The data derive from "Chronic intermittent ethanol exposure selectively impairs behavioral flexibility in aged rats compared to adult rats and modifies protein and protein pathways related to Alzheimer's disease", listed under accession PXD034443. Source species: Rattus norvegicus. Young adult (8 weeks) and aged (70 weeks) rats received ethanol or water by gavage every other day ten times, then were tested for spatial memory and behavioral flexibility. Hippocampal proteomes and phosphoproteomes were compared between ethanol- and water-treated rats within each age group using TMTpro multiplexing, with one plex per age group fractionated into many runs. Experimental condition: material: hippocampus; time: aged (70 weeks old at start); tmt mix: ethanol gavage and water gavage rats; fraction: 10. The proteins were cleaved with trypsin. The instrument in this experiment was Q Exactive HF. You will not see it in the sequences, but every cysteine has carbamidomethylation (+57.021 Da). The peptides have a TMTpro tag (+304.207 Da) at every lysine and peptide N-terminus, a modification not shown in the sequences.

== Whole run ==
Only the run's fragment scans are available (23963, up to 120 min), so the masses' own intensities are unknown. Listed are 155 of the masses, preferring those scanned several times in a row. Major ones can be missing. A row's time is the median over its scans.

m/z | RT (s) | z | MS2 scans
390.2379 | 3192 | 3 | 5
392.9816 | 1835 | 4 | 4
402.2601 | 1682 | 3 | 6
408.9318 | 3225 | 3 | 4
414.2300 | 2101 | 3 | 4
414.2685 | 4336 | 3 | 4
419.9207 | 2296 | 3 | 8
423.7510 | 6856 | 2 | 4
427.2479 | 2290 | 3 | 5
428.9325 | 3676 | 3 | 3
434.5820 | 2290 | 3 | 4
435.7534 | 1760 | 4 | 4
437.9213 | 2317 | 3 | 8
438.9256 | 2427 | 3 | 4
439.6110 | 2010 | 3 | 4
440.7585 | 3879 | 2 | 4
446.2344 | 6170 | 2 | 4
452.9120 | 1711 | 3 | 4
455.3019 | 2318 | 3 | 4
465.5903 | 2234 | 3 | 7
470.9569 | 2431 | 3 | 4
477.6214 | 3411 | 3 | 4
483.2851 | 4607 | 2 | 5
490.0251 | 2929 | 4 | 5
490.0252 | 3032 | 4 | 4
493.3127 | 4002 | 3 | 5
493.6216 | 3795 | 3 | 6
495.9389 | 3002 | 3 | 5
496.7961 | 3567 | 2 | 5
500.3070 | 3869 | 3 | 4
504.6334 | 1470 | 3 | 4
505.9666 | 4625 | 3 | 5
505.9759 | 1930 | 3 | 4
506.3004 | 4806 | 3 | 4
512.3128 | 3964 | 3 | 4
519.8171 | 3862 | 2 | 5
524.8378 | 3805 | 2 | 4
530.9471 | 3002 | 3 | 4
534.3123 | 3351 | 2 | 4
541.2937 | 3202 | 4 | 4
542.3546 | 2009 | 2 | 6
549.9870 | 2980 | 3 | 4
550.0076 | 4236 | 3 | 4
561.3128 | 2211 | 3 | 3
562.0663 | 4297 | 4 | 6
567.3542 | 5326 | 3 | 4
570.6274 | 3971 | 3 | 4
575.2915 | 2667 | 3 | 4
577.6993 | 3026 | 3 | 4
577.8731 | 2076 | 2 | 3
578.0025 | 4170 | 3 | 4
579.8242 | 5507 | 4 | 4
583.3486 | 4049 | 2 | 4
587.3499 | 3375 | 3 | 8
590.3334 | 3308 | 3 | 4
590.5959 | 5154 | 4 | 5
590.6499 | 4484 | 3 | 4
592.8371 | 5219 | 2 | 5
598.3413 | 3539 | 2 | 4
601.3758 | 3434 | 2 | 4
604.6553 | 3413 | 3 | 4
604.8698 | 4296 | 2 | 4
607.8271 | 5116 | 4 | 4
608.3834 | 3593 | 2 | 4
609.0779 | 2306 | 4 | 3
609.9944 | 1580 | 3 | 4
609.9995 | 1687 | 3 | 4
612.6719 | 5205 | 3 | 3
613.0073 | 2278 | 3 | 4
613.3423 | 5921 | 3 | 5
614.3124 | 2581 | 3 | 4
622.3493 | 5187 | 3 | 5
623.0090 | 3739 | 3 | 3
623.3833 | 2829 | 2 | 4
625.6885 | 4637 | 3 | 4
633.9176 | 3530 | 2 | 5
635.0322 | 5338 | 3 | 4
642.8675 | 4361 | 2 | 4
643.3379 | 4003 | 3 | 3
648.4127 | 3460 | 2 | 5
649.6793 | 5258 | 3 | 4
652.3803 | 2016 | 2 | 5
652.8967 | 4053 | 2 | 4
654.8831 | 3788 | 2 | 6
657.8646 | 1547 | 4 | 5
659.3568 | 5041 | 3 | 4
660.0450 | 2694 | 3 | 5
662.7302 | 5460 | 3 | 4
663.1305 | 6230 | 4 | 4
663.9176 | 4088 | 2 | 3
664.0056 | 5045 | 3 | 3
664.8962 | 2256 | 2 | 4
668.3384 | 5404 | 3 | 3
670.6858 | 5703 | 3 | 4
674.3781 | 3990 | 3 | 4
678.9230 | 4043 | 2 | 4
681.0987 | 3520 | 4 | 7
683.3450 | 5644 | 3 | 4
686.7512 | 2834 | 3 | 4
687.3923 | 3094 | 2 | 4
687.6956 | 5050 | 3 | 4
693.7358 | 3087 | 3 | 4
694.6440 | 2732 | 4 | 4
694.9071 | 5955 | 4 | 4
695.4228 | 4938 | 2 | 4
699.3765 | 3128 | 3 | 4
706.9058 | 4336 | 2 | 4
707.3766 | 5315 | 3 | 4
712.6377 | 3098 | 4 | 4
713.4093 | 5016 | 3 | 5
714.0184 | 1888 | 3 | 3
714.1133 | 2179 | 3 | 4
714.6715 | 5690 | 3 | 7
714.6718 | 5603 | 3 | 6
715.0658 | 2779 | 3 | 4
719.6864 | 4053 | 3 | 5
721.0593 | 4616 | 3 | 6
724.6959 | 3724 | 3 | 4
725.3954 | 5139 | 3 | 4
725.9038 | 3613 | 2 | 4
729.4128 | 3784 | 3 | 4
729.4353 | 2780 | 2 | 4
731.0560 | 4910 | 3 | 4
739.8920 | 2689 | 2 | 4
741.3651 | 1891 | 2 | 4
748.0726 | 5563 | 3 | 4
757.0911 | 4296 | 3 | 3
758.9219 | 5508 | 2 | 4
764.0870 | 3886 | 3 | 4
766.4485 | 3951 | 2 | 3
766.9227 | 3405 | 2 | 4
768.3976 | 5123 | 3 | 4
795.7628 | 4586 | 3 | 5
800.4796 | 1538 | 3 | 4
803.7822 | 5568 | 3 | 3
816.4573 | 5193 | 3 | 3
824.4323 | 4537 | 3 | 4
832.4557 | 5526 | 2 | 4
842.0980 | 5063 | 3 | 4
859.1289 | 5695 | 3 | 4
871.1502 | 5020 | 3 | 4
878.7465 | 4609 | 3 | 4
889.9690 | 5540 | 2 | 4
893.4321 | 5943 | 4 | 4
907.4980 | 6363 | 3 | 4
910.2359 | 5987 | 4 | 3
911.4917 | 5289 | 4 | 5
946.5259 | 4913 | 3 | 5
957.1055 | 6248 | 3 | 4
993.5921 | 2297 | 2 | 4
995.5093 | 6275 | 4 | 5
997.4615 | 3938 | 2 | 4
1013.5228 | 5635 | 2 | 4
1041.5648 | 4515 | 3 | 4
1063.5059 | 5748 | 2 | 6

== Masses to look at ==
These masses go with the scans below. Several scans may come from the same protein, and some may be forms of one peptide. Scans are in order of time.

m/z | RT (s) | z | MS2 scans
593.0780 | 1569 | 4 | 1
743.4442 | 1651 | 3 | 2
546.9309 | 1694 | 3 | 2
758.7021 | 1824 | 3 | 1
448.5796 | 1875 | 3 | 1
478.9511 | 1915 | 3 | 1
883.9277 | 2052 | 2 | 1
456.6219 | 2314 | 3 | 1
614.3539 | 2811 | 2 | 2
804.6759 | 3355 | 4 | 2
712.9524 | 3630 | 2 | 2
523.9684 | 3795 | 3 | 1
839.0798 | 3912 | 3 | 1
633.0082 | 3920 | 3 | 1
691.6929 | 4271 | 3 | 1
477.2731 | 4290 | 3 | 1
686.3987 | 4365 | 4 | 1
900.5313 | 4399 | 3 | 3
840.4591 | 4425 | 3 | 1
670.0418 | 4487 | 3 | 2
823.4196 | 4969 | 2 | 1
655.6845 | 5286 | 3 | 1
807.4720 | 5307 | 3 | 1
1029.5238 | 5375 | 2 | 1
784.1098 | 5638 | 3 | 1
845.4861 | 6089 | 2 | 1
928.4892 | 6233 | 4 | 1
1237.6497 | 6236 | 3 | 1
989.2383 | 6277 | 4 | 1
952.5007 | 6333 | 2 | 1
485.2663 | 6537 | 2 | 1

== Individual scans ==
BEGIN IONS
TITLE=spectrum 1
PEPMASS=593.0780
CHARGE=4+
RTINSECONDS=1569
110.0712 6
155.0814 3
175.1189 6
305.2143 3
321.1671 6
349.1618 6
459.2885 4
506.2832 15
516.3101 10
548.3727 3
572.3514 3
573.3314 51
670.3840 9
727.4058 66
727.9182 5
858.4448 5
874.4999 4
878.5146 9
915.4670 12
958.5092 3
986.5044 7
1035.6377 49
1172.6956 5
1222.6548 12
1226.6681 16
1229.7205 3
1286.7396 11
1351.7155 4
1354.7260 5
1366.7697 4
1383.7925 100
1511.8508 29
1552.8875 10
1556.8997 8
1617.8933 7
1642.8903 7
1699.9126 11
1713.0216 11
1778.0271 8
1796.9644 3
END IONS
Best match: PGGGPGMGAPGGHPKPPHR
Confidence: 0.99
Could also be: none close
Protein: Splicing factor proline and glutamine rich (Sfpq, A0ABZ3NND6)
Peak annotations: 1383.7925 y10+, 727.4058 b6+, 573.3314 b4+, 1035.6377 y6+, 1511.8508 y12+, 506.2832 y4+, 915.4670 b8+, 1699.9126 y14+, 1286.7396 y9+, 516.3101 b3+, 878.5146 int(PGGHPK), 670.3840 b5+, 1642.8903 y13+, 986.5044 b9+, 349.1618 int(PGGH), 175.1189 y1+, 110.0712 Imm-H, 858.4448 b7+, 1172.6956 y7+, 727.9182 y11++, 1366.7697 y10-NH3+, 459.2885 b2+, 305.2143 tag ion, 155.0814 int(GP), 1229.7205 y8+, 958.5092 a9+, 1796.9644 y15+

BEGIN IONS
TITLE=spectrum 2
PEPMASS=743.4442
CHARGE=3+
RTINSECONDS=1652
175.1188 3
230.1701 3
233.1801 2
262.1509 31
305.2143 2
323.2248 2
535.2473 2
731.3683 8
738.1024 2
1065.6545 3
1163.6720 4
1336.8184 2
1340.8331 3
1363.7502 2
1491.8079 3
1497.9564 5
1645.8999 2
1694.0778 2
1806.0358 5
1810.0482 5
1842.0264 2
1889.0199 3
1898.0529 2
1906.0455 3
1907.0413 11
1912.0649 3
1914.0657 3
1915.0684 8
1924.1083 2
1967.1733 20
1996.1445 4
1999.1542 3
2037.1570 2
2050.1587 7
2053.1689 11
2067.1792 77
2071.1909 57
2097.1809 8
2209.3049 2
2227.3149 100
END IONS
Best match: KQAEKPVASDSR
Confidence: 0.99
Could also be: none close
Protein: Ryanodine receptor 2 (Ryr2, B0LPN4)
Peak annotations: 262.1509 y2+, 1967.1733 b10+, 731.3683 y7+, 1497.9564 b5+, 1163.6720 y8+, 175.1188 y1+, 1491.8079 y11+, 1065.6545 b4+, 1363.7502 y10+, 305.2143 tag ion, 1694.0778 b7+, 535.2473 y5+

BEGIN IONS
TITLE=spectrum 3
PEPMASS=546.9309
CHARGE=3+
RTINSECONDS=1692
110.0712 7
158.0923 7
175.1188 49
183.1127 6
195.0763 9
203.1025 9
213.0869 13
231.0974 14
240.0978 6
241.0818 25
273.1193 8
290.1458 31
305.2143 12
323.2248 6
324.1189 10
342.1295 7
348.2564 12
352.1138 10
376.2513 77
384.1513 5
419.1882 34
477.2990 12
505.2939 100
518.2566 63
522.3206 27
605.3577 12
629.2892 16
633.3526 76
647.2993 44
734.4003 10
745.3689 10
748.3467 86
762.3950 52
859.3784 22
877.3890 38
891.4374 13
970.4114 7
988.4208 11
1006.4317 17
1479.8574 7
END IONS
Best match: AEQEETEVEDR
Confidence: 0.99
Could also be: none close
Protein: Phosphatidylinositol 5-phosphate 4-kinase type-2 beta (Pip4k2b, O88377)
Peak annotations: 505.2939 b2+, 748.3467 y6+, 376.2513 b1+, 633.3526 b3+, 518.2566 y4+, 762.3950 b4+, 175.1188 y1+, 647.2993 y5+, 877.3890 y7+, 419.1882 y3+, 290.1458 y2+, 859.3784 y7-H2O+, 1006.4317 y8+, 629.2892 y5-H2O+, 231.0974 int(ET), 891.4374 b5+, 213.0869 int(ET-H2O), 305.2143 tag ion, 477.2990 a2+, 348.2564 a1+, 605.3577 a3+, 988.4208 y8-H2O+, 734.4003 a4+, 745.3689 b4-NH3+, 203.1025 int(ET-CO), 273.1193 y2-NH3+, 158.0923 y1-NH3+

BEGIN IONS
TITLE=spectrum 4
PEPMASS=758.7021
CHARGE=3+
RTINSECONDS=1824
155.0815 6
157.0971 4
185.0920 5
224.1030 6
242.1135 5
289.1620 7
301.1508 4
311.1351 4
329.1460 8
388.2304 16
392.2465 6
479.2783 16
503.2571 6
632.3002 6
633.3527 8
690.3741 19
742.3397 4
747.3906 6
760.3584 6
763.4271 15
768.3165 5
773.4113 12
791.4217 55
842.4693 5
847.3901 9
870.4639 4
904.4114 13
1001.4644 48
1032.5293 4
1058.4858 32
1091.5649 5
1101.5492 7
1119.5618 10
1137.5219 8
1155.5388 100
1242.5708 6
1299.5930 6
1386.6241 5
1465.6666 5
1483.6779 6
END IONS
Best match: SSPGGTPSGSPGPGSQEDVGGR
Confidence: 0.99
Could also be: none close
Protein: Microtubule crosslinking factor 1 (Mtcl1, A0A8I6AVZ7)
Peak annotations: 1155.5388 y12+, 791.4217 b6+, 1001.4644 y10+, 1058.4858 y11+, 690.3741 b5+, 479.2783 b2+, 388.2304 y4+, 763.4271 a6+, 904.4114 y9+, 773.4113 b6-H2O+, 1119.5618 b10+, 847.3901 y8+, 329.1460 int(PSGS), 633.3527 b4+, 1137.5219 y12-H2O+, 289.1620 y3+, 1101.5492 b10-H2O+, 760.3584 y7+, 1483.6779 y16+, 632.3002 y6+, 1242.5708 y13+, 1299.5930 y14+, 392.2465 b1+, 224.1030 int(SPG-H2O), 155.0815 int(PG), 503.2571 y5+, 1386.6241 y15+, 1091.5649 a10+, 185.0920 int(SP), 242.1135 int(SPG), 1465.6666 y16-H2O+, 742.3397 y16++, 1032.5293 b9+, 157.0971 int(VG), 870.4639 b7-H2O+

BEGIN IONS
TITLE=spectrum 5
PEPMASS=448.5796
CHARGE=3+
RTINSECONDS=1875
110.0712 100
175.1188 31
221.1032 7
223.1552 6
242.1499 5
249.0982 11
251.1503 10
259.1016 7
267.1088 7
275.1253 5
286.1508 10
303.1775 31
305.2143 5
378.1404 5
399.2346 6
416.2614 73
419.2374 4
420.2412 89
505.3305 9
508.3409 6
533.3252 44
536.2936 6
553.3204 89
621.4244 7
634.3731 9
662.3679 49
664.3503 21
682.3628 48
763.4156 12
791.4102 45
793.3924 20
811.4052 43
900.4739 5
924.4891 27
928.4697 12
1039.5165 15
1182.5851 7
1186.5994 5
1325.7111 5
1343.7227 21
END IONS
Best match: DIEEHLQR
Confidence: 0.99
Could also be: none close
Protein: E3 ubiquitin-protein ligase CHIP (Stub1, A6HD62)
Peak annotations: 110.0712 Imm-H, 553.3204 y4+, 420.2412 b1+, 416.2614 y3+, 662.3679 b3+, 682.3628 y5+, 791.4102 b4+, 533.3252 b2+, 811.4052 y6+, 175.1188 y1+, 303.1775 y2+, 924.4891 y7+, 664.3503 y5-H2O+, 1343.7227 prec+, 793.3924 y6-H2O+, 763.4156 a4+, 928.4697 b5+, 249.0982 int(EH-H2O), 251.1503 int(HL), 286.1508 y2-NH3+, 634.3731 a3+, 505.3305 a2+, 267.1088 int(EH), 223.1552 int(HL-CO), 399.2346 y3-NH3+, 536.2936 y4-NH3+, 305.2143 tag ion, 900.4739 a5+, 242.1499 int(LQ)

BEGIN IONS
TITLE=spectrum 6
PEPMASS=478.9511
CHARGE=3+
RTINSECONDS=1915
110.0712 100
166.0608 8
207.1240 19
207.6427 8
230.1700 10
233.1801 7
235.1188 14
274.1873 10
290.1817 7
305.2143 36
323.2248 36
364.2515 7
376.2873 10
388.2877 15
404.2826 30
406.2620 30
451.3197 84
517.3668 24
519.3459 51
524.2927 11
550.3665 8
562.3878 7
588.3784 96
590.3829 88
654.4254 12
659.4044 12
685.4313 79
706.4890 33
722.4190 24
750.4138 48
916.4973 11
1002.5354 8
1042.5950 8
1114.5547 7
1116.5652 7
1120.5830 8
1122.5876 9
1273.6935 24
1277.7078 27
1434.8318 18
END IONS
Best match: TIACPHK
Confidence: 0.99
Could also be: none close
Protein: Transcription factor YY2 (Yy1, Q8CHJ4)
Peak annotations: 110.0712 Imm-H, 588.3784 y2+, 590.3829 b3+, 451.3197 y1+, 685.4313 y3+, 519.3459 b2+, 750.4138 b4+, 305.2143 tag ion, 406.2620 b1+, 722.4190 a4+, 207.1240 int(PH-CO), 1434.8318 prec+, 235.1188 int(PH), 916.4973 y5+, 562.3878 a3+

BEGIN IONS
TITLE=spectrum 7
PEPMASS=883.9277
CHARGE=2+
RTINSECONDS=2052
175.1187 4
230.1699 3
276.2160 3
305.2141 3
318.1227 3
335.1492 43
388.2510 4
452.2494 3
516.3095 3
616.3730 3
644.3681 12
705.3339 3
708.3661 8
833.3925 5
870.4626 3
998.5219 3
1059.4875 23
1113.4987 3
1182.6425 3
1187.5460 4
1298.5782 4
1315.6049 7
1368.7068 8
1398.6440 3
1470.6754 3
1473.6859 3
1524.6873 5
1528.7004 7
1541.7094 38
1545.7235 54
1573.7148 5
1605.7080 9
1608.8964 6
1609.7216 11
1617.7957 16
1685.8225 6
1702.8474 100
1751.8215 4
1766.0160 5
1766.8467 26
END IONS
Best match: M(ox)QQPEQALADCR
Confidence: 0.99
Could also be: none close
Protein: E3 ubiquitin-protein ligase CHIP (Stub1, A6HD62)
Peak annotations: 335.1492 y2+, 1766.8467 prec+, 1059.4875 y9+, 644.3681 b3-CH4SO+, 1368.7068 b10-CH4SO+, 708.3661 b3+, 1315.6049 y11+, 833.3925 y7+, 1187.5460 y10+, 1298.5782 y11-NH3+, 175.1187 y1+, 516.3095 b2-CH4SO+, 452.2494 b1+, 318.1227 y2-NH3+, 305.2141 tag ion, 705.3339 y6+, 870.4626 b5-CH4SO+, 1182.6425 b8-CH4SO+, 998.5219 b6-CH4SO+

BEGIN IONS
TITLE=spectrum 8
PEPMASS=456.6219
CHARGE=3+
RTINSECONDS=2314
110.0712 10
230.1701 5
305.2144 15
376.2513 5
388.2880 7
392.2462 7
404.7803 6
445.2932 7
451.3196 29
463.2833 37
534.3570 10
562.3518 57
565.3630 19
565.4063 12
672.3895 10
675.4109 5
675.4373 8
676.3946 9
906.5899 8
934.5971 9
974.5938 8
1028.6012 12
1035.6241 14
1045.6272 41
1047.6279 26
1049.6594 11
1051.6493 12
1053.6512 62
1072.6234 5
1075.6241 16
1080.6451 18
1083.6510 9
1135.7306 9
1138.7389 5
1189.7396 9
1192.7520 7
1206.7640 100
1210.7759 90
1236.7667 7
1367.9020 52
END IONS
Best match: SAVIQNK
Confidence: 0.99
Could also be: none close
Protein: BBSome complex member BBS5 (Bbs5, A0ABK0L514)
Peak annotations: 562.3518 b3+, 463.2833 b2+, 451.3196 y1+, 565.3630 y2+, 305.2144 tag ion, 534.3570 a3+, 676.3946 y3-NH3+, 675.4373 b4+, 392.2462 b1+, 675.4109 y3-H2O+

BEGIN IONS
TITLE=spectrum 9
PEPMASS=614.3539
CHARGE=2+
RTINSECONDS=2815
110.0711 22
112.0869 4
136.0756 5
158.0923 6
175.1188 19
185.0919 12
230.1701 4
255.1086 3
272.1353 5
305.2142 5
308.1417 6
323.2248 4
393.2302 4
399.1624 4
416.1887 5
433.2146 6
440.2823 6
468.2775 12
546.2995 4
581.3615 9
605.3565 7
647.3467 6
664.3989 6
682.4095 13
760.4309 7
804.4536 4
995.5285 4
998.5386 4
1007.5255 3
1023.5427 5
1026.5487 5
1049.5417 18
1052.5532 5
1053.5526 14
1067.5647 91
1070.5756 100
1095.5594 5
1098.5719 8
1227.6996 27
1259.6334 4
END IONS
Best match: YITISGNR
Confidence: 0.99
Could also be: none close
Protein: Dystonin (Dst, A0A8I5ZQD4)
Peak annotations: 1227.6996 prec+, 175.1188 y1+, 682.4095 b3+, 468.2775 b1+, 581.3615 b2+, 760.4309 y7+, 440.2823 a1+, 647.3467 y6+, 433.2146 y4+, 158.0923 y1-NH3+, 664.3989 b3-H2O+, 272.1353 y2-NH3+, 305.2142 tag ion, 416.1887 y4-NH3+, 136.0756 Imm-Y, 112.0869 Imm-R-NH3, 546.2995 y5+

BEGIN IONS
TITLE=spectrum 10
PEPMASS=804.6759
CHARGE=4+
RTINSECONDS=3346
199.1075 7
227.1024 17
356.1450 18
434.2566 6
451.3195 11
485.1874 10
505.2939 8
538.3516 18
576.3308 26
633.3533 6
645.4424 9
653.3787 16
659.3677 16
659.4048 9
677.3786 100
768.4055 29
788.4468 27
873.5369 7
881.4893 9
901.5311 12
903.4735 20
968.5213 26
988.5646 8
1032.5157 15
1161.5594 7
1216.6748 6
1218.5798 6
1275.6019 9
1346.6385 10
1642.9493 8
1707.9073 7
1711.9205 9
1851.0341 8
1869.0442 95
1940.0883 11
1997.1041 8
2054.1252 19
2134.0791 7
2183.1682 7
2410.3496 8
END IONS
Best match: EAATPEEEGGAPEKEISIDDSK picked at isotope +1
Confidence: 0.99
Could also be: none close
Protein: Ryanodine receptor 2 (Ryr2, B0LPN4)
Peak annotations: 677.3786 b4+, 1869.0442 y11+, 768.4055 y4+, 788.4468 int(PEKE), 968.5213 y6+, 576.3308 b3+, 903.4735 b6+, 2054.1252 y14+, 356.1450 int(PEE), 538.3516 y2+, 227.1024 int(PE), 653.3787 y3+, 659.3677 b4-H2O+, 1032.5157 b7+, 901.5311 int(PEKEI), 451.3195 y1+, 1940.0883 y12+, 485.1874 int(PEEE), 1346.6385 b11+, 1275.6019 b10+, 659.4048 int(PEK), 881.4893 y5+, 1997.1041 y13+, 1851.0341 y11-H2O+, 1642.9493 y9+, 988.5646 int(PEKEIS), 505.2939 b2+, 199.1075 int(TP), 2183.1682 y15+, 1161.5594 b8+, 2134.0791 b15+, 1218.5798 b9+, 434.2566 b1+

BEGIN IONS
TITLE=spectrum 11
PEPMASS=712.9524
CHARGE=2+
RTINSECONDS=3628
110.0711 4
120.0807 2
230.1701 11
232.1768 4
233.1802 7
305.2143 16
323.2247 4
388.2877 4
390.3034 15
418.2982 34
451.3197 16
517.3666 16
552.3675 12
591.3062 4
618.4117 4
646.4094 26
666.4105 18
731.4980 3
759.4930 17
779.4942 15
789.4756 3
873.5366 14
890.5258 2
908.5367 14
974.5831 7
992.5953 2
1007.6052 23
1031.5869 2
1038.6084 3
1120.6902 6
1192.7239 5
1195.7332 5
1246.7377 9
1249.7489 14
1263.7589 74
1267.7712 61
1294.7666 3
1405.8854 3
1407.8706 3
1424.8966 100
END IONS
Best match: IVELNTK
Confidence: 0.99
Could also be: none close
Protein: Dystonin (Dst, A0A8I5ZQD4)
Peak annotations: 1424.8966 prec+, 418.2982 b1+, 646.4094 b3+, 1007.6052 y6+, 666.4105 y3+, 759.4930 b4+, 451.3197 y1+, 305.2143 tag ion, 517.3666 b2+, 779.4942 y4+, 390.3034 a1+, 908.5367 y5+, 873.5366 b5+, 552.3675 y2+, 974.5831 b6+, 618.4117 a3+, 731.4980 a4+, 890.5258 y5-H2O+

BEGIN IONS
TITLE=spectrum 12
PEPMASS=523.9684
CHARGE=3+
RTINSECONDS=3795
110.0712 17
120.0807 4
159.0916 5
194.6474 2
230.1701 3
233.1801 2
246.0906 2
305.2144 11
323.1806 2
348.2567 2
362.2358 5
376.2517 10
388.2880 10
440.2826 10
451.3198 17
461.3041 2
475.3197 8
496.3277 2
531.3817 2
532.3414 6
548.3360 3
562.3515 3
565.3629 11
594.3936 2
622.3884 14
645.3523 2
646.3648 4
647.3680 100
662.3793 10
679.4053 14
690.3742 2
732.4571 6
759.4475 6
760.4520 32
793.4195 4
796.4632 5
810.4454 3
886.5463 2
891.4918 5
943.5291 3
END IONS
Best match: GLGDIMNNK
Confidence: 0.99
Could also be: none close
Protein: Ryanodine receptor 2 (Ryr2, B0LPN4)
Peak annotations: 647.3680 b4+, 760.4520 b5+, 451.3198 y1+, 679.4053 y3+, 305.2144 tag ion, 565.3629 y2+, 662.3793 y3-NH3+, 475.3197 b2+, 532.3414 b3+, 732.4571 a5+, 362.2358 b1+, 891.4918 b6+, 793.4195 y4-NH3+, 548.3360 y2-NH3+, 810.4454 y4+, 246.0906 int(MN)

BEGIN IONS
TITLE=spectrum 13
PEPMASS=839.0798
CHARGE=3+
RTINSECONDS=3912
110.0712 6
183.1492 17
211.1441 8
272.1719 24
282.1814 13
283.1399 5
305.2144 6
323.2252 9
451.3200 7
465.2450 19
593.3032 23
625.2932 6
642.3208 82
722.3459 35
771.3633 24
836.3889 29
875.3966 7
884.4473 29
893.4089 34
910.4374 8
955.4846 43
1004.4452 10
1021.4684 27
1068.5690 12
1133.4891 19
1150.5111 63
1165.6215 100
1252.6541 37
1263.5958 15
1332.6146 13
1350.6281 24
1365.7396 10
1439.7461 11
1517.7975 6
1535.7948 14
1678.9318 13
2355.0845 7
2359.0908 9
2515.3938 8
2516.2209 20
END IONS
Best match: CQENGQELSPIALEPGSEPR
Confidence: 0.90
Could also be: none close
Protein: Ubiquitin carboxyl-terminal hydrolase 19 (Usp19, Q6J1Y9)
Peak annotations: 1165.6215 y11+, 642.3208 y6+, 1150.5111 b7+, 955.4846 y9+, 1252.6541 y12+, 722.3459 b3+, 893.4089 b5+, 884.4473 y8+, 836.3889 b4+, 1021.4684 b6+, 272.1719 y2+, 1350.6281 b9+, 771.3633 y7+, 593.3032 b2+, 1133.4891 b7-NH3+, 465.2450 b1+, 183.1492 int(PI-CO), 1263.5958 b8+, 282.1814 int(PIA), 1332.6146 b9-H2O+, 1068.5690 y10+, 1004.4452 b6-NH3+, 1365.7396 y13+, 211.1441 int(PI), 875.3966 b5-H2O+, 305.2144 tag ion, 625.2932 y6-NH3+

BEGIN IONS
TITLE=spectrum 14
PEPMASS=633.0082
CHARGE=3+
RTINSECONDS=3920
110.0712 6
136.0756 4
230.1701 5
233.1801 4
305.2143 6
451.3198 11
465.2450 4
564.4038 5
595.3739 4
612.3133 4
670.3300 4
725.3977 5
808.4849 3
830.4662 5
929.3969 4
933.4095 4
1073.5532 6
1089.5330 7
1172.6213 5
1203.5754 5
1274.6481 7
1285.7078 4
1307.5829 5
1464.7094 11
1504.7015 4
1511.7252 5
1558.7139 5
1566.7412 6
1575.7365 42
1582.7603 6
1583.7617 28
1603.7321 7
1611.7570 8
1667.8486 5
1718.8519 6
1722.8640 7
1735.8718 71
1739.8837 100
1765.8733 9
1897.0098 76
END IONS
Best match: CFIVGADNVGSK plus a sodium ion in place of a proton (+21.982 Da), site not determined
Confidence: 0.40
Could also be: none close
Protein: Large ribosomal subunit protein uL10 (Rplp0, P19945), if the peptide is right
Peak annotations: 1897.0098 prec+, 451.3198 y1+, 1089.5330 b7+, 305.2143 tag ion, 1073.5532 y8+, 1172.6213 y9+, 1203.5754 b8+, 725.3977 b3+, 595.3739 y3+, 465.2450 b1+, 612.3133 b2+, 1285.7078 y10+, 808.4849 y5+

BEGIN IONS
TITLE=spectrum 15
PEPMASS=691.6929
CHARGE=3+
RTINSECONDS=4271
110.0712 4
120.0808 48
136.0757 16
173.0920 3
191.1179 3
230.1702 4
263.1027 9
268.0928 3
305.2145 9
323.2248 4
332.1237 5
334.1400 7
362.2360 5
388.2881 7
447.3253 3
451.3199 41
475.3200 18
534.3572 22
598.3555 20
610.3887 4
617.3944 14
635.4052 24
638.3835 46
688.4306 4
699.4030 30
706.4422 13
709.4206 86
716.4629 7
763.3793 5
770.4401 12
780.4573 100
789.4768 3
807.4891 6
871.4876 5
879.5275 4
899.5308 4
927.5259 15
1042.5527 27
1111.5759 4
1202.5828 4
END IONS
Best match: GLYAAFDCTATM(ox)K
Confidence: 0.99
Could also be: none close
Protein: Pyruvate carboxylase, mitochondrial (Pc, P52873)
Peak annotations: 780.4573 b5+, 709.4206 b4+, 120.0808 Imm-F, 638.3835 b3+, 451.3199 y1+, 699.4030 y3+, 1042.5527 b7+, 635.4052 y3-CH4SO+, 534.3572 y2-CH4SO+, 598.3555 y2+, 475.3200 b2+, 136.0757 Imm-Y, 927.5259 b6+, 706.4422 y4-CH4SO+, 770.4401 y4+, 263.1027 int(FD), 305.2145 tag ion, 334.1400 int(AFD), 807.4891 y5-CH4SO+, 871.4876 y5+, 362.2360 b1+, 610.3887 a3+, 899.5308 a6+, 1202.5828 b8+, 173.0920 int(TA), 447.3253 a2+

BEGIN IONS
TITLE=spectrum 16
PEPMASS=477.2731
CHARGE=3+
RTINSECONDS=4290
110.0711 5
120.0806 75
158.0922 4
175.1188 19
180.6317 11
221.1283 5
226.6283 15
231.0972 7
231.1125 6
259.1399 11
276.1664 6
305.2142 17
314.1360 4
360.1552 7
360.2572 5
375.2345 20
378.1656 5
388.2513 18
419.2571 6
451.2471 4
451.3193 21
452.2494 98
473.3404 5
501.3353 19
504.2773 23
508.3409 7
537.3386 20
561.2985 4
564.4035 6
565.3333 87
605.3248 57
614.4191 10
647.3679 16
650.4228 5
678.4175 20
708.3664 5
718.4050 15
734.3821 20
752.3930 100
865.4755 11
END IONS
Best match: M(ox)LLFTEVTR
Confidence: 0.99
Could also be: none close
Protein: Rab GDP dissociation inhibitor beta (Gdi2, P50399)
Peak annotations: 752.3930 y6+, 452.2494 b1+, 565.3333 b2+, 120.0806 Imm-F, 605.3248 y5+, 504.2773 y4+, 678.4175 b3+, 375.2345 y3+, 537.3386 a2+, 734.3821 y6-H2O+, 501.3353 b2-CH4SO+, 175.1188 y1+, 305.2142 tag ion, 259.1399 y2-NH3+, 865.4755 y7+, 614.4191 b3-CH4SO+, 360.1552 int(FTE-H2O), 231.0972 int(TE), 276.1664 y2+, 378.1656 int(FTE), 650.4228 a3+, 158.0922 y1-NH3+

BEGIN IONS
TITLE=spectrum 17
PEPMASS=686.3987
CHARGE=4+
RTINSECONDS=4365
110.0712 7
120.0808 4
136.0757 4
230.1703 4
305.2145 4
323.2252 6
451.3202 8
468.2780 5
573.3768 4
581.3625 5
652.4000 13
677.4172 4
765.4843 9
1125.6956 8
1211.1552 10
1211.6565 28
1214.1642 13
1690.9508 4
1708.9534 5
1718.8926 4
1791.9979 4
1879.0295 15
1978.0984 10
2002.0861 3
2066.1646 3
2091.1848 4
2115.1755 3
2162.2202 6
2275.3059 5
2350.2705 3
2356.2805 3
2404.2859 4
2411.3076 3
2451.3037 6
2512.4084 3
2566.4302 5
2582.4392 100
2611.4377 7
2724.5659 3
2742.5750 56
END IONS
Best match: YIAIVSTTVETKEPEK, carrying a sodium ion in place of a proton (+21.982 Da) at an undetermined site
Confidence: 0.90
Could also be: none close
Protein: Rab GDP dissociation inhibitor beta (Gdi2, P50399)
Peak annotations: 2742.5750 prec+, 1879.0295 y11+, 652.4000 b3+, 1978.0984 y12+, 765.4843 b4+, 451.3202 y1+, 2162.2202 y14+, 468.2780 b1+, 581.3625 b2+, 2275.3059 y15+, 305.2145 tag ion, 1690.9508 y9+, 677.4172 y3+, 1791.9979 y10+, 2091.1848 y13+, 136.0757 Imm-Y, 2066.1646 b13+

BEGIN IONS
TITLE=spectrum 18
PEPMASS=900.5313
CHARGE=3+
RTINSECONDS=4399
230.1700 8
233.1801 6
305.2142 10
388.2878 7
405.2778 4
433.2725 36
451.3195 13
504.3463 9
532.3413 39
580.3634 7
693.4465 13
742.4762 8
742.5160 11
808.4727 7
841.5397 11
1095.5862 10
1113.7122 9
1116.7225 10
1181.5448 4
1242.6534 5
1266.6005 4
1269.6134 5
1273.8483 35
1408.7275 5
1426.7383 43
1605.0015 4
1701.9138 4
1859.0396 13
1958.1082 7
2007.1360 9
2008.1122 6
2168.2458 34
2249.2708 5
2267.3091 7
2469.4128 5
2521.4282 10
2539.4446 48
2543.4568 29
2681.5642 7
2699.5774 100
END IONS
Best match: QVPIVKPSFGTEDLEK
Confidence: 0.99
Could also be: none close
Protein: Dystonin (Dst, A0A8I5ZQD4)
Peak annotations: 2699.5774 prec+, 1426.7383 y10+, 532.3413 b2+, 433.2725 b1+, 1273.8483 b6+, 2168.2458 y14+, 693.4465 y3+, 1859.0396 y11+, 451.3195 y1+, 841.5397 b5+, 742.5160 int(PIVK), 305.2142 tag ion, 1095.5862 y7+, 504.3463 a2+, 2007.1360 b13+, 742.4762 b4+, 2267.3091 y15+, 580.3634 y2+, 1958.1082 y12+, 808.4727 y4+, 1408.7275 y10-H2O+, 2249.2708 b15+, 1242.6534 y8+, 405.2778 a1+, 1605.0015 b9+

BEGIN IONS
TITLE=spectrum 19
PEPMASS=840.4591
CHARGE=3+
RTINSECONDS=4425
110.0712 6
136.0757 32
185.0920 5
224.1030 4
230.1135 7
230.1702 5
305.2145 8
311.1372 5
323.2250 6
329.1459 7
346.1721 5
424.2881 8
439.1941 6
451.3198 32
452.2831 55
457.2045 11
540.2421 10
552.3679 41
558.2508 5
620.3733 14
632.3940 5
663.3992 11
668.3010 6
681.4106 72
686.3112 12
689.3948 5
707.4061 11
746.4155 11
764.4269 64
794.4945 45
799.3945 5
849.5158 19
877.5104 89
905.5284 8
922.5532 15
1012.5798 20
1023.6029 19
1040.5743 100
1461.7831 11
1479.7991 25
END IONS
Best match: FPASGLYPSGSQTQIETK
Confidence: 0.99
Could also be: none close
Protein: Dystonin (Dst, A0A8I5ZQD4)
Peak annotations: 1040.5743 b7+, 877.5104 b6+, 681.4106 y3+, 764.4269 b5+, 452.2831 b1+, 794.4945 y4+, 552.3679 y2+, 451.3198 y1+, 136.0757 Imm-Y, 1479.7991 y11+, 1012.5798 a7+, 849.5158 a6+, 1023.6029 y6+, 922.5532 y5+, 620.3733 b3+, 746.4155 b5-H2O+, 663.3992 y3-H2O+, 707.4061 b4+, 1461.7831 y11-H2O+, 457.2045 int(PSGSQ), 305.2145 tag ion, 905.5284 y5-NH3+, 424.2881 a1+, 329.1459 int(PSGS), 230.1135 int(QT), 558.2508 int(PSGSQT), 185.0920 int(PS), 689.3948 b4-H2O+

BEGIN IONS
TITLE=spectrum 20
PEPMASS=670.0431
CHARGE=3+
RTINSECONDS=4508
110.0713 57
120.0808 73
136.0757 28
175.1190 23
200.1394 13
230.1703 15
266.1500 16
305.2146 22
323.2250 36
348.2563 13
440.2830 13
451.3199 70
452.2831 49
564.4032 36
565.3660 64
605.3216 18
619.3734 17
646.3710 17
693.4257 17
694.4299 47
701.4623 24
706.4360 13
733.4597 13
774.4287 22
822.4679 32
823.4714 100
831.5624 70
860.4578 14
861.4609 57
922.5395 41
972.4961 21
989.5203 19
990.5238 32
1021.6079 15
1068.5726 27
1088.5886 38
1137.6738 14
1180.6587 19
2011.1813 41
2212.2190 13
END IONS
Best match: FIQEVVQSQQAAVTR
Confidence: 0.90
Could also be: none close
Protein: Rho guanine nucleotide exchange factor 1 (Arhgef1, Q9Z1I6)
Peak annotations: 120.0808 Imm-F, 565.3660 b2+, 452.2831 b1+, 822.4679 b4+, 175.1190 y1+, 305.2146 tag ion, 693.4257 b3+, 860.4578 y8+

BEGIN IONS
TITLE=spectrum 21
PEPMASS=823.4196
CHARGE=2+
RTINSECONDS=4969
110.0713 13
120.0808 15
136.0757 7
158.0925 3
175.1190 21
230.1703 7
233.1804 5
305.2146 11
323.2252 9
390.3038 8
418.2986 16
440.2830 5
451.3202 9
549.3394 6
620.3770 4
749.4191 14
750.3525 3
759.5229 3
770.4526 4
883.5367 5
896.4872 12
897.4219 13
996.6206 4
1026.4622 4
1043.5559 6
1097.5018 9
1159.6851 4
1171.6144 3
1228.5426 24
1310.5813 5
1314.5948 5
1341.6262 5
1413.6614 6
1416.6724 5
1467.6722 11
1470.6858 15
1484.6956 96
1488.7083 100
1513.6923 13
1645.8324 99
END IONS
Best match: IMAEFFQQGDR
Confidence: 0.99
Could also be: none close
Protein: 3',5'-cyclic-AMP phosphodiesterase 4A (Pde4a, P54748) (or a close relative)
Peak annotations: 1645.8324 prec+, 1228.5426 y10+, 175.1190 y1+, 418.2986 b1+, 120.0808 Imm-F, 749.4191 b4+, 897.4219 y7+, 896.4872 b5+, 305.2146 tag ion, 1097.5018 y9+, 390.3038 a1+, 1043.5559 b6+, 549.3394 b2+, 1026.4622 y8+, 620.3770 b3+, 750.3525 y6+, 158.0925 y1-NH3+, 1171.6144 b7+

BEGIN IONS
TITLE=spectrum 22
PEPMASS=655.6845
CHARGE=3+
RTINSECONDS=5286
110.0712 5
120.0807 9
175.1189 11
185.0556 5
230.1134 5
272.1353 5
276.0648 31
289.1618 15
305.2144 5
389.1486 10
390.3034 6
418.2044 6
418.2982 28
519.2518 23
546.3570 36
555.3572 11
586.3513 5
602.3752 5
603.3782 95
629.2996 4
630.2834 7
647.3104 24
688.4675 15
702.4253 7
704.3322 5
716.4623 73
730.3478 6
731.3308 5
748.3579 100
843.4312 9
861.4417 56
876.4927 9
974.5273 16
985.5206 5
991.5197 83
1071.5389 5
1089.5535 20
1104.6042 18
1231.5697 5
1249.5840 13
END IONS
Best match: LQGLCDLLTQTENR
Confidence: 0.99
Could also be: none close
Protein: Dystonin (Dst, A0A8I5ZQD4)
Peak annotations: 748.3579 y6+, 603.3782 b3+, 991.5197 b6+, 716.4623 b4+, 861.4417 y7+, 546.3570 b2+, 276.0648 int(CD), 418.2982 b1+, 647.3104 y5+, 519.2518 y4+, 1089.5535 y9+, 1104.6042 b7+, 974.5273 y8+, 289.1618 y2+, 688.4675 a4+, 1249.5840 y10+, 175.1189 y1+, 389.1486 int(LCD), 876.4927 b5+, 843.4312 y7-H2O+, 630.2834 y5-NH3+, 418.2044 y3+, 390.3034 a1+, 730.3478 y6-H2O+, 731.3308 y6-NH3+, 305.2144 tag ion, 230.1134 int(TQ), 586.3513 b3-NH3+, 272.1353 y2-NH3+, 1231.5697 y10-H2O+, 1071.5389 y9-H2O+, 629.2996 y5-H2O+

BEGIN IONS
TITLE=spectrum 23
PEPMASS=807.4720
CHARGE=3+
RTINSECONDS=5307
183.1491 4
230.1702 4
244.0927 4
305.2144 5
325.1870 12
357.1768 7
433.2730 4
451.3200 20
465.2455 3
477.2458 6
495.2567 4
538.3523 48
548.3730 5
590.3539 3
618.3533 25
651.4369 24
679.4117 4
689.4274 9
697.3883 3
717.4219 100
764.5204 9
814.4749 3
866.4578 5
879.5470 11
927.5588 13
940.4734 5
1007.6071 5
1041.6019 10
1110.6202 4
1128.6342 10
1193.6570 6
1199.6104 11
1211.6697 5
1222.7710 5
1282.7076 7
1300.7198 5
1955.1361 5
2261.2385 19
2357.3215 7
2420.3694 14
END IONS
Best match: QGQVPLNSTALQDLISK
Confidence: 0.99
Could also be: none close
Protein: Dystonin (Dst, A0A8I5ZQD4)
Peak annotations: 717.4219 b4+, 538.3523 y2+, 618.3533 b3+, 651.4369 y3+, 451.3200 y1+, 927.5588 b6+, 325.1870 int(QVP), 879.5470 y5+, 1041.6019 b7+, 1128.6342 b8+, 689.4274 a4+, 764.5204 y4+, 1282.7076 b10-H2O+, 357.1768 int(LQD), 1007.6071 y6+, 1300.7198 b10+, 1211.6697 b9-H2O+, 305.2144 tag ion, 433.2730 b1+, 244.0927 int(QD), 1110.6202 b8-H2O+, 814.4749 b5+, 590.3539 a3+

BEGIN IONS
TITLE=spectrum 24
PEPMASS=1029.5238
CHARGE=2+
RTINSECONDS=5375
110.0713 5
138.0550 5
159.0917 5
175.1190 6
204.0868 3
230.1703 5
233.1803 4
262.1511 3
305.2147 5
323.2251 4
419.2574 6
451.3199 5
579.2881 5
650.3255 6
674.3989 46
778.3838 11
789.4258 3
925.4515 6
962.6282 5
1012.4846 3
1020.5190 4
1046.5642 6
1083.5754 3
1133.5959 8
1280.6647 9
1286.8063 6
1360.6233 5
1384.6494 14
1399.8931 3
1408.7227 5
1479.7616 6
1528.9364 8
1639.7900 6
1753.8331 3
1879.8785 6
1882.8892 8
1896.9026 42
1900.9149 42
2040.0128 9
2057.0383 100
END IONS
Best match: NCAQFSGSLDWLISR
Confidence: 0.99
Could also be: none close
Protein: Ryanodine receptor 2 (Ryr2, B0LPN4)
Peak annotations: 674.3989 y5+, 1384.6494 b10+, 778.3838 b4+, 1280.6647 y11+, 1133.5959 y10+, 1639.7900 y14+, 925.4515 b5+, 419.2574 b1+, 175.1190 y1+, 650.3255 b3+, 1479.7616 y13+, 1046.5642 y9+, 1408.7227 y12+, 159.0917 Imm-W, 579.2881 b2+, 305.2147 tag ion, 1020.5190 prec-H2O++, 262.1511 y2+, 1012.4846 b6+, 789.4258 y6+

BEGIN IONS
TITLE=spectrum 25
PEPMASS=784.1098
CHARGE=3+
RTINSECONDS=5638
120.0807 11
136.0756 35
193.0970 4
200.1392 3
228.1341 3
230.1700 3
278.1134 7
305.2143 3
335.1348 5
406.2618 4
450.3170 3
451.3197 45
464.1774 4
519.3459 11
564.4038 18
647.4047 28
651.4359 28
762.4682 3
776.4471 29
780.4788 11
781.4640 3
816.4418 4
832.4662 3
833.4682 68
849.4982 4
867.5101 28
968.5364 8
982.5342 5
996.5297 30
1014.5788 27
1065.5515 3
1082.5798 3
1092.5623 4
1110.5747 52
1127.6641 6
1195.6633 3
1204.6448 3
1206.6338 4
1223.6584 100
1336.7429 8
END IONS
Best match: TLQEGYNLLFSESLK
Confidence: 0.99
Could also be: none close
Protein: Dystonin (Dst, A0A8I5ZQD4)
Peak annotations: 1223.6584 b8+, 833.4682 b5+, 1110.5747 b7+, 451.3197 y1+, 136.0756 Imm-Y, 996.5297 b6+, 776.4471 b4+, 867.5101 y5+, 651.4359 y3+, 647.4047 b3+, 1014.5788 y6+, 564.4038 y2+, 120.0807 Imm-F, 780.4788 y4+, 519.3459 b2+, 968.5364 a6+, 1336.7429 b9+, 278.1134 int(YN), 1127.6641 y7+, 335.1348 int(GYN), 406.2618 b1+, 464.1774 int(EGYN), 1206.6338 b8-NH3+, 816.4418 b5-NH3+, 1092.5623 b7-H2O+, 849.4982 y5-H2O+, 200.1392 int(NL-CO), 305.2143 tag ion, 762.4682 y4-H2O+, 1082.5798 a7+, 1195.6633 a8+, 228.1341 int(NL)

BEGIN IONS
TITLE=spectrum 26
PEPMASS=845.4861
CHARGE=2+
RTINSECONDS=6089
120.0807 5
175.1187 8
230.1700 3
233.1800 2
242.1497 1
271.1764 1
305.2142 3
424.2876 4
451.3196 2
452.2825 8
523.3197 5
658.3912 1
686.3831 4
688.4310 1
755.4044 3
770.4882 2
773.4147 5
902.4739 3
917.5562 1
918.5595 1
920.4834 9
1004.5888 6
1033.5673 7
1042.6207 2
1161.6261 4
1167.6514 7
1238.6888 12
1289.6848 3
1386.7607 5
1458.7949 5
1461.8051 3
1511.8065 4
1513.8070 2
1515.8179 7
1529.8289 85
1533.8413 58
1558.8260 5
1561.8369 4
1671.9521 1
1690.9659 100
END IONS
Best match: FAYSFLQQLIR
Confidence: 0.99
Could also be: none close
Protein: Ryanodine receptor 2 (Ryr2, B0LPN4)
Peak annotations: 1238.6888 y10+, 920.4834 b5+, 452.2825 b1+, 175.1187 y1+, 1033.5673 b6+, 1167.6514 y9+, 1004.5888 y8+, 773.4147 b4+, 523.3197 b2+, 120.0807 Imm-F, 686.3831 b3+, 424.2876 a1+, 1161.6261 b7+, 305.2142 tag ion, 902.4739 b5-H2O+, 1289.6848 b8+, 755.4044 b4-H2O+, 770.4882 y6+, 918.5595 y7+ iso1, 271.1764 y2-NH3+, 658.3912 a3+, 917.5562 y7+

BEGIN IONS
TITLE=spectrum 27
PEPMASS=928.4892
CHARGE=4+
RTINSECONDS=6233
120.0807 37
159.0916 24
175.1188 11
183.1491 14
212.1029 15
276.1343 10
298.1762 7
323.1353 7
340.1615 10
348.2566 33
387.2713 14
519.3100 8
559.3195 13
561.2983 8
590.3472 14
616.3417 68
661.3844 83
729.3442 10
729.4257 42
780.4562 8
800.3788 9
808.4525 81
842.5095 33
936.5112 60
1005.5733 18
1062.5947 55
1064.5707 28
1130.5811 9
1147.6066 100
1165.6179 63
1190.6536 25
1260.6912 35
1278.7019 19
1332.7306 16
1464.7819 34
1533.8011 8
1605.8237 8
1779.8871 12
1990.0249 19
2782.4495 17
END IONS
Best match: VDAAFQQTLWSVAPISSGSEAAQGYLIGGDVLR
Confidence: 0.99
Could also be: none close
Protein: Ryanodine receptor 2 (Ryr2, B0LPN4)
Peak annotations: 1147.6066 b8-H2O+, 661.3844 b4+, 808.4525 b5+, 616.3417 y6+, 1165.6179 b8+, 936.5112 b6+, 1062.5947 y10+, 729.4257 y7+, 120.0807 Imm-F, 1260.6912 b9-H2O+, 1464.7819 b10+, 842.5095 y8+, 1064.5707 b7+, 1190.6536 y11+, 159.0916 Imm-W, 1990.0249 y20+, 1278.7019 b9+, 1005.5733 y9+, 1332.7306 y13+, 387.2713 y3+, 590.3472 b3+, 559.3195 y5+, 1779.8871 y18+, 175.1188 y1+, 276.1343 int(FQ), 780.4562 a5+, 1533.8011 b11-H2O+, 1605.8237 y16+, 519.3100 b2+, 298.1762 int(PIS)

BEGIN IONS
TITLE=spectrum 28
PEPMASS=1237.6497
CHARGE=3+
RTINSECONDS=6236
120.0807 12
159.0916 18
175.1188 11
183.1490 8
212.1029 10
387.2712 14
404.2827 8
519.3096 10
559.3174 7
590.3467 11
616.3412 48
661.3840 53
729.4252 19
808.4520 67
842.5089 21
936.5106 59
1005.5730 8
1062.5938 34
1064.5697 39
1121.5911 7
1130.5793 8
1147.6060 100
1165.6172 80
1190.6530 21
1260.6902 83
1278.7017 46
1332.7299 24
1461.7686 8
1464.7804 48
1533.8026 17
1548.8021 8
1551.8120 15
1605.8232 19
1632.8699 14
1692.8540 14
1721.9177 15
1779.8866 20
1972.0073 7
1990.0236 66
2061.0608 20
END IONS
Same neutral mass as scan 27, at another charge and at about the same time. The peaks in common include that scan's y8+, y9+, y10+, y11+, y13+, y16+, y18+ and y20+.
Best match: VDAAFQQTLWSVAPISSGSEAAQGYLIGGDVLR
Confidence: 0.99
Could also be: none close
Protein: Ryanodine receptor 2 (Ryr2, B0LPN4)
Peak annotations: 1147.6060 b8-H2O+, 1260.6902 b9-H2O+, 1165.6172 b8+, 808.4520 b5+, 1990.0236 y20+, 936.5106 b6+, 661.3840 b4+, 616.3412 y6+, 1464.7804 b10+, 1278.7017 b9+, 1064.5697 b7+, 1062.5938 y10+, 1332.7299 y13+, 842.5089 y8+, 1190.6530 y11+, 1779.8866 y18+, 2061.0608 y21+, 1605.8232 y16+, 729.4252 y7+, 159.0916 Imm-W, 1533.8026 b11-H2O+, 1721.9177 b13+, 1551.8120 b11+, 387.2712 y3+, 1632.8699 b12-H2O+, 1692.8540 y17+, 120.0807 Imm-F, 590.3467 b3+, 175.1188 y1+, 519.3096 b2+, 1548.8021 y15+, 1461.7686 y14+, 1005.5730 y9+, 404.2827 b1+, 1972.0073 y20-H2O+, 559.3174 y5+

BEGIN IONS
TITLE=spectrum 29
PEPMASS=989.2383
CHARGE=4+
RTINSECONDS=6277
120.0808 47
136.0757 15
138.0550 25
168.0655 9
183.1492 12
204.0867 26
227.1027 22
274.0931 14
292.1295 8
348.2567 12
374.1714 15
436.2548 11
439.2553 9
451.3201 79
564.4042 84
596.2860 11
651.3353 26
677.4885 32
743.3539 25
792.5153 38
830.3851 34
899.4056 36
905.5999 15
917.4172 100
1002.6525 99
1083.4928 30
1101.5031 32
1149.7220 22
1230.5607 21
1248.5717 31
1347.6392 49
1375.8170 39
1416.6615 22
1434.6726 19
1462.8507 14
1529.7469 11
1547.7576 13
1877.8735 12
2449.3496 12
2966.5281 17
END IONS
Best match: MCFSSPSFVSISNECYQYSPEFPLDILK
Confidence: 0.99
Could also be: none close
Protein: Ryanodine receptor 2 (Ryr2, B0LPN4)
Peak annotations: 917.4172 b5+, 1002.6525 y6+, 564.4042 y2+, 451.3201 y1+, 1347.6392 b9+, 120.0808 Imm-F, 1375.8170 y9+, 792.5153 y4+, 899.4056 b5-H2O+, 830.3851 b4+, 677.4885 y3+, 1101.5031 b7+, 1248.5717 b8+, 1083.4928 b7-H2O+, 743.3539 b3+, 1149.7220 y7+, 1416.6615 b10-H2O+, 227.1027 int(PE), 1230.5607 b8-H2O+, 1434.6726 b10+, 905.5999 y5+, 374.1714 int(PEF), 136.0757 Imm-Y, 1462.8507 y10+, 1547.7576 b11+, 1877.8735 b14+, 596.2860 b2+, 1529.7469 b11-H2O+, 436.2548 b1+, 439.2553 int(PLDI), 292.1295 int(YQ)

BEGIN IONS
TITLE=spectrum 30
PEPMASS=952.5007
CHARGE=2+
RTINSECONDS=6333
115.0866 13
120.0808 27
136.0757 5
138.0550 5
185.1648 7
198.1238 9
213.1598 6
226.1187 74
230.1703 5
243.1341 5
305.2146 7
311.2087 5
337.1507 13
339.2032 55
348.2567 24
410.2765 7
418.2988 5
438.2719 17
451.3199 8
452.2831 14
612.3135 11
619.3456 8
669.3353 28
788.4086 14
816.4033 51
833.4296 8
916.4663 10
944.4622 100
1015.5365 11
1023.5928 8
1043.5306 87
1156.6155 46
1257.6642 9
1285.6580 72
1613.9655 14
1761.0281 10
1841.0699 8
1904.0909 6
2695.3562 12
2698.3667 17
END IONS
Best match: FCGFQVLEPQLVY
Confidence: 0.99
Could also be: none close
Protein: NAD(P)H dehydrogenase [quinone] 1 (Nqo1, P05982)
Peak annotations: 944.4622 b5+, 1043.5306 b6+, 226.1187 int(PQ), 1285.6580 b8+, 339.2032 int(PQL), 816.4033 b4+, 1156.6155 b7+, 669.3353 b3+, 120.0808 Imm-F, 438.2719 int(PQLV), 452.2831 b1+, 788.4086 a4+, 612.3135 b2+, 1015.5365 a6+, 916.4663 a5+, 198.1238 int(PQ-CO), 1257.6642 a8+, 619.3456 y5+, 305.2146 tag ion, 185.1648 int(VL-CO), 213.1598 int(VL), 243.1341 int(LE), 136.0757 Imm-Y

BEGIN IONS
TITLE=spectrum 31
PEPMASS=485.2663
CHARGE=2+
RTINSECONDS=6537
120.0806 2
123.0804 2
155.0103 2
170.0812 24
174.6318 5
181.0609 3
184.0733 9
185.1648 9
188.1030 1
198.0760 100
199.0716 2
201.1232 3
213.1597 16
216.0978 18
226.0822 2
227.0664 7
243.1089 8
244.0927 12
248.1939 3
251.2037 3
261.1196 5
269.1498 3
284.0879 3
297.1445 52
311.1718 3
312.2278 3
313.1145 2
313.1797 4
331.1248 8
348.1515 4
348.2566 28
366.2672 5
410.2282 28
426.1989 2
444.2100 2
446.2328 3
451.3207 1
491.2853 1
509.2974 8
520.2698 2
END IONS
Best match: no confident match

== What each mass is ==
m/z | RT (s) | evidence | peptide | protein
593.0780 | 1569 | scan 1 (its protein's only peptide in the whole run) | PGGGPGMGAPGGHPKPPHR | Sfpq (rests on one peptide)
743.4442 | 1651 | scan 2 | KQAEKPVASDSR | Ryr2
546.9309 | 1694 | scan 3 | AEQEETEVEDR | Pip4k2b
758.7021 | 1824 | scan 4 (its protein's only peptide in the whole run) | SSPGGTPSGSPGPGSQEDVGGR | Mtcl1 (rests on one peptide)
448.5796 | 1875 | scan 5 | DIEEHLQR | Stub1
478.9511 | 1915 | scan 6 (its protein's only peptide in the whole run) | TIACPHK | Yy1 (rests on one peptide)
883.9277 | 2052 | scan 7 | M(ox)QQPEQALADCR | Stub1
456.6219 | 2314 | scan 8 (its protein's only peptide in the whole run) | SAVIQNK | Bbs5 (rests on one peptide)
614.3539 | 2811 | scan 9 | YITISGNR | Dst
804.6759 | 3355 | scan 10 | EAATPEEEGGAPEKEISIDDSK picked at isotope +1 | Ryr2
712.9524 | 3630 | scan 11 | IVELNTK | Dst
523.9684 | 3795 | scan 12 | GLGDIMNNK | Ryr2
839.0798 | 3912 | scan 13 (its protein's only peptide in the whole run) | CQENGQELSPIALEPGSEPR | Usp19 (rests on one peptide)
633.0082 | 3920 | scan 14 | CFIVGADNVGSK + a sodium ion in place of a proton (+21.982 Da) (site open) (only a guess) | Rplp0, if the peptide is right
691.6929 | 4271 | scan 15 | GLYAAFDCTATM(ox)K | Pc
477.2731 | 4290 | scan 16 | M(ox)LLFTEVTR | Gdi2
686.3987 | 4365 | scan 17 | YIAIVSTTVETKEPEK, carrying a sodium ion in place of a proton (+21.982 Da) at an undetermined site | Gdi2
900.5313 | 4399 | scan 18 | QVPIVKPSFGTEDLEK | Dst
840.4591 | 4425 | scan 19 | FPASGLYPSGSQTQIETK | Dst
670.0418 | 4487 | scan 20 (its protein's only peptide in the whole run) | FIQEVVQSQQAAVTR | Arhgef1 (rests on one peptide)
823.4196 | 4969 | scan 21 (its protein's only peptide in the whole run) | IMAEFFQQGDR | Pde4a (or a close relative) (rests on one peptide)
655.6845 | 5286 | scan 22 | LQGLCDLLTQTENR | Dst
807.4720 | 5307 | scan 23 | QGQVPLNSTALQDLISK | Dst
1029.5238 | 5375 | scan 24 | NCAQFSGSLDWLISR | Ryr2
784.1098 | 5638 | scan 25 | TLQEGYNLLFSESLK | Dst
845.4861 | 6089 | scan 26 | FAYSFLQQLIR | Ryr2
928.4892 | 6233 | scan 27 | VDAAFQQTLWSVAPISSGSEAAQGYLIGGDVLR | Ryr2
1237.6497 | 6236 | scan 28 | VDAAFQQTLWSVAPISSGSEAAQGYLIGGDVLR | Ryr2
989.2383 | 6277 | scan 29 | MCFSSPSFVSISNECYQYSPEFPLDILK | Ryr2
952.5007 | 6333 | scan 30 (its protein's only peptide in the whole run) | FCGFQVLEPQLVY | Nqo1 (rests on one peptide)
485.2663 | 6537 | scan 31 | unlabelled | -

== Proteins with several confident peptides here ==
- Scans 2, 10, 12, 24, 26, 27, 28 and 29: 7 peptides of Ryanodine receptor 2 (Ryr2, B0LPN4). These scans cover residues 196-228, 540-554, 1755-1782, 1847-1868, 2034-2045, 2137-2145 and 2913-2923 of its 4955 residues.
- Scans 5 and 7: 2 peptides of E3 ubiquitin-protein ligase CHIP (Stub1, A6HD62). These scans cover residues 74-85 and 257-264 of its 304 residues.
- Scans 9, 11, 18, 19, 22, 23 and 25: 7 peptides of Dystonin (Dst, A0A8I5ZQD4). These scans cover residues 1697-1711, 3737-3750, 4070-4077, 4276-4292, 4487-4502, 4598-4604 and 7217-7234 of its 7701 residues.
- Scans 16 and 17: 2 peptides of Rab GDP dissociation inhibitor beta (Gdi2, P50399). These scans cover residues 90-98 and 349-364 of its 445 residues.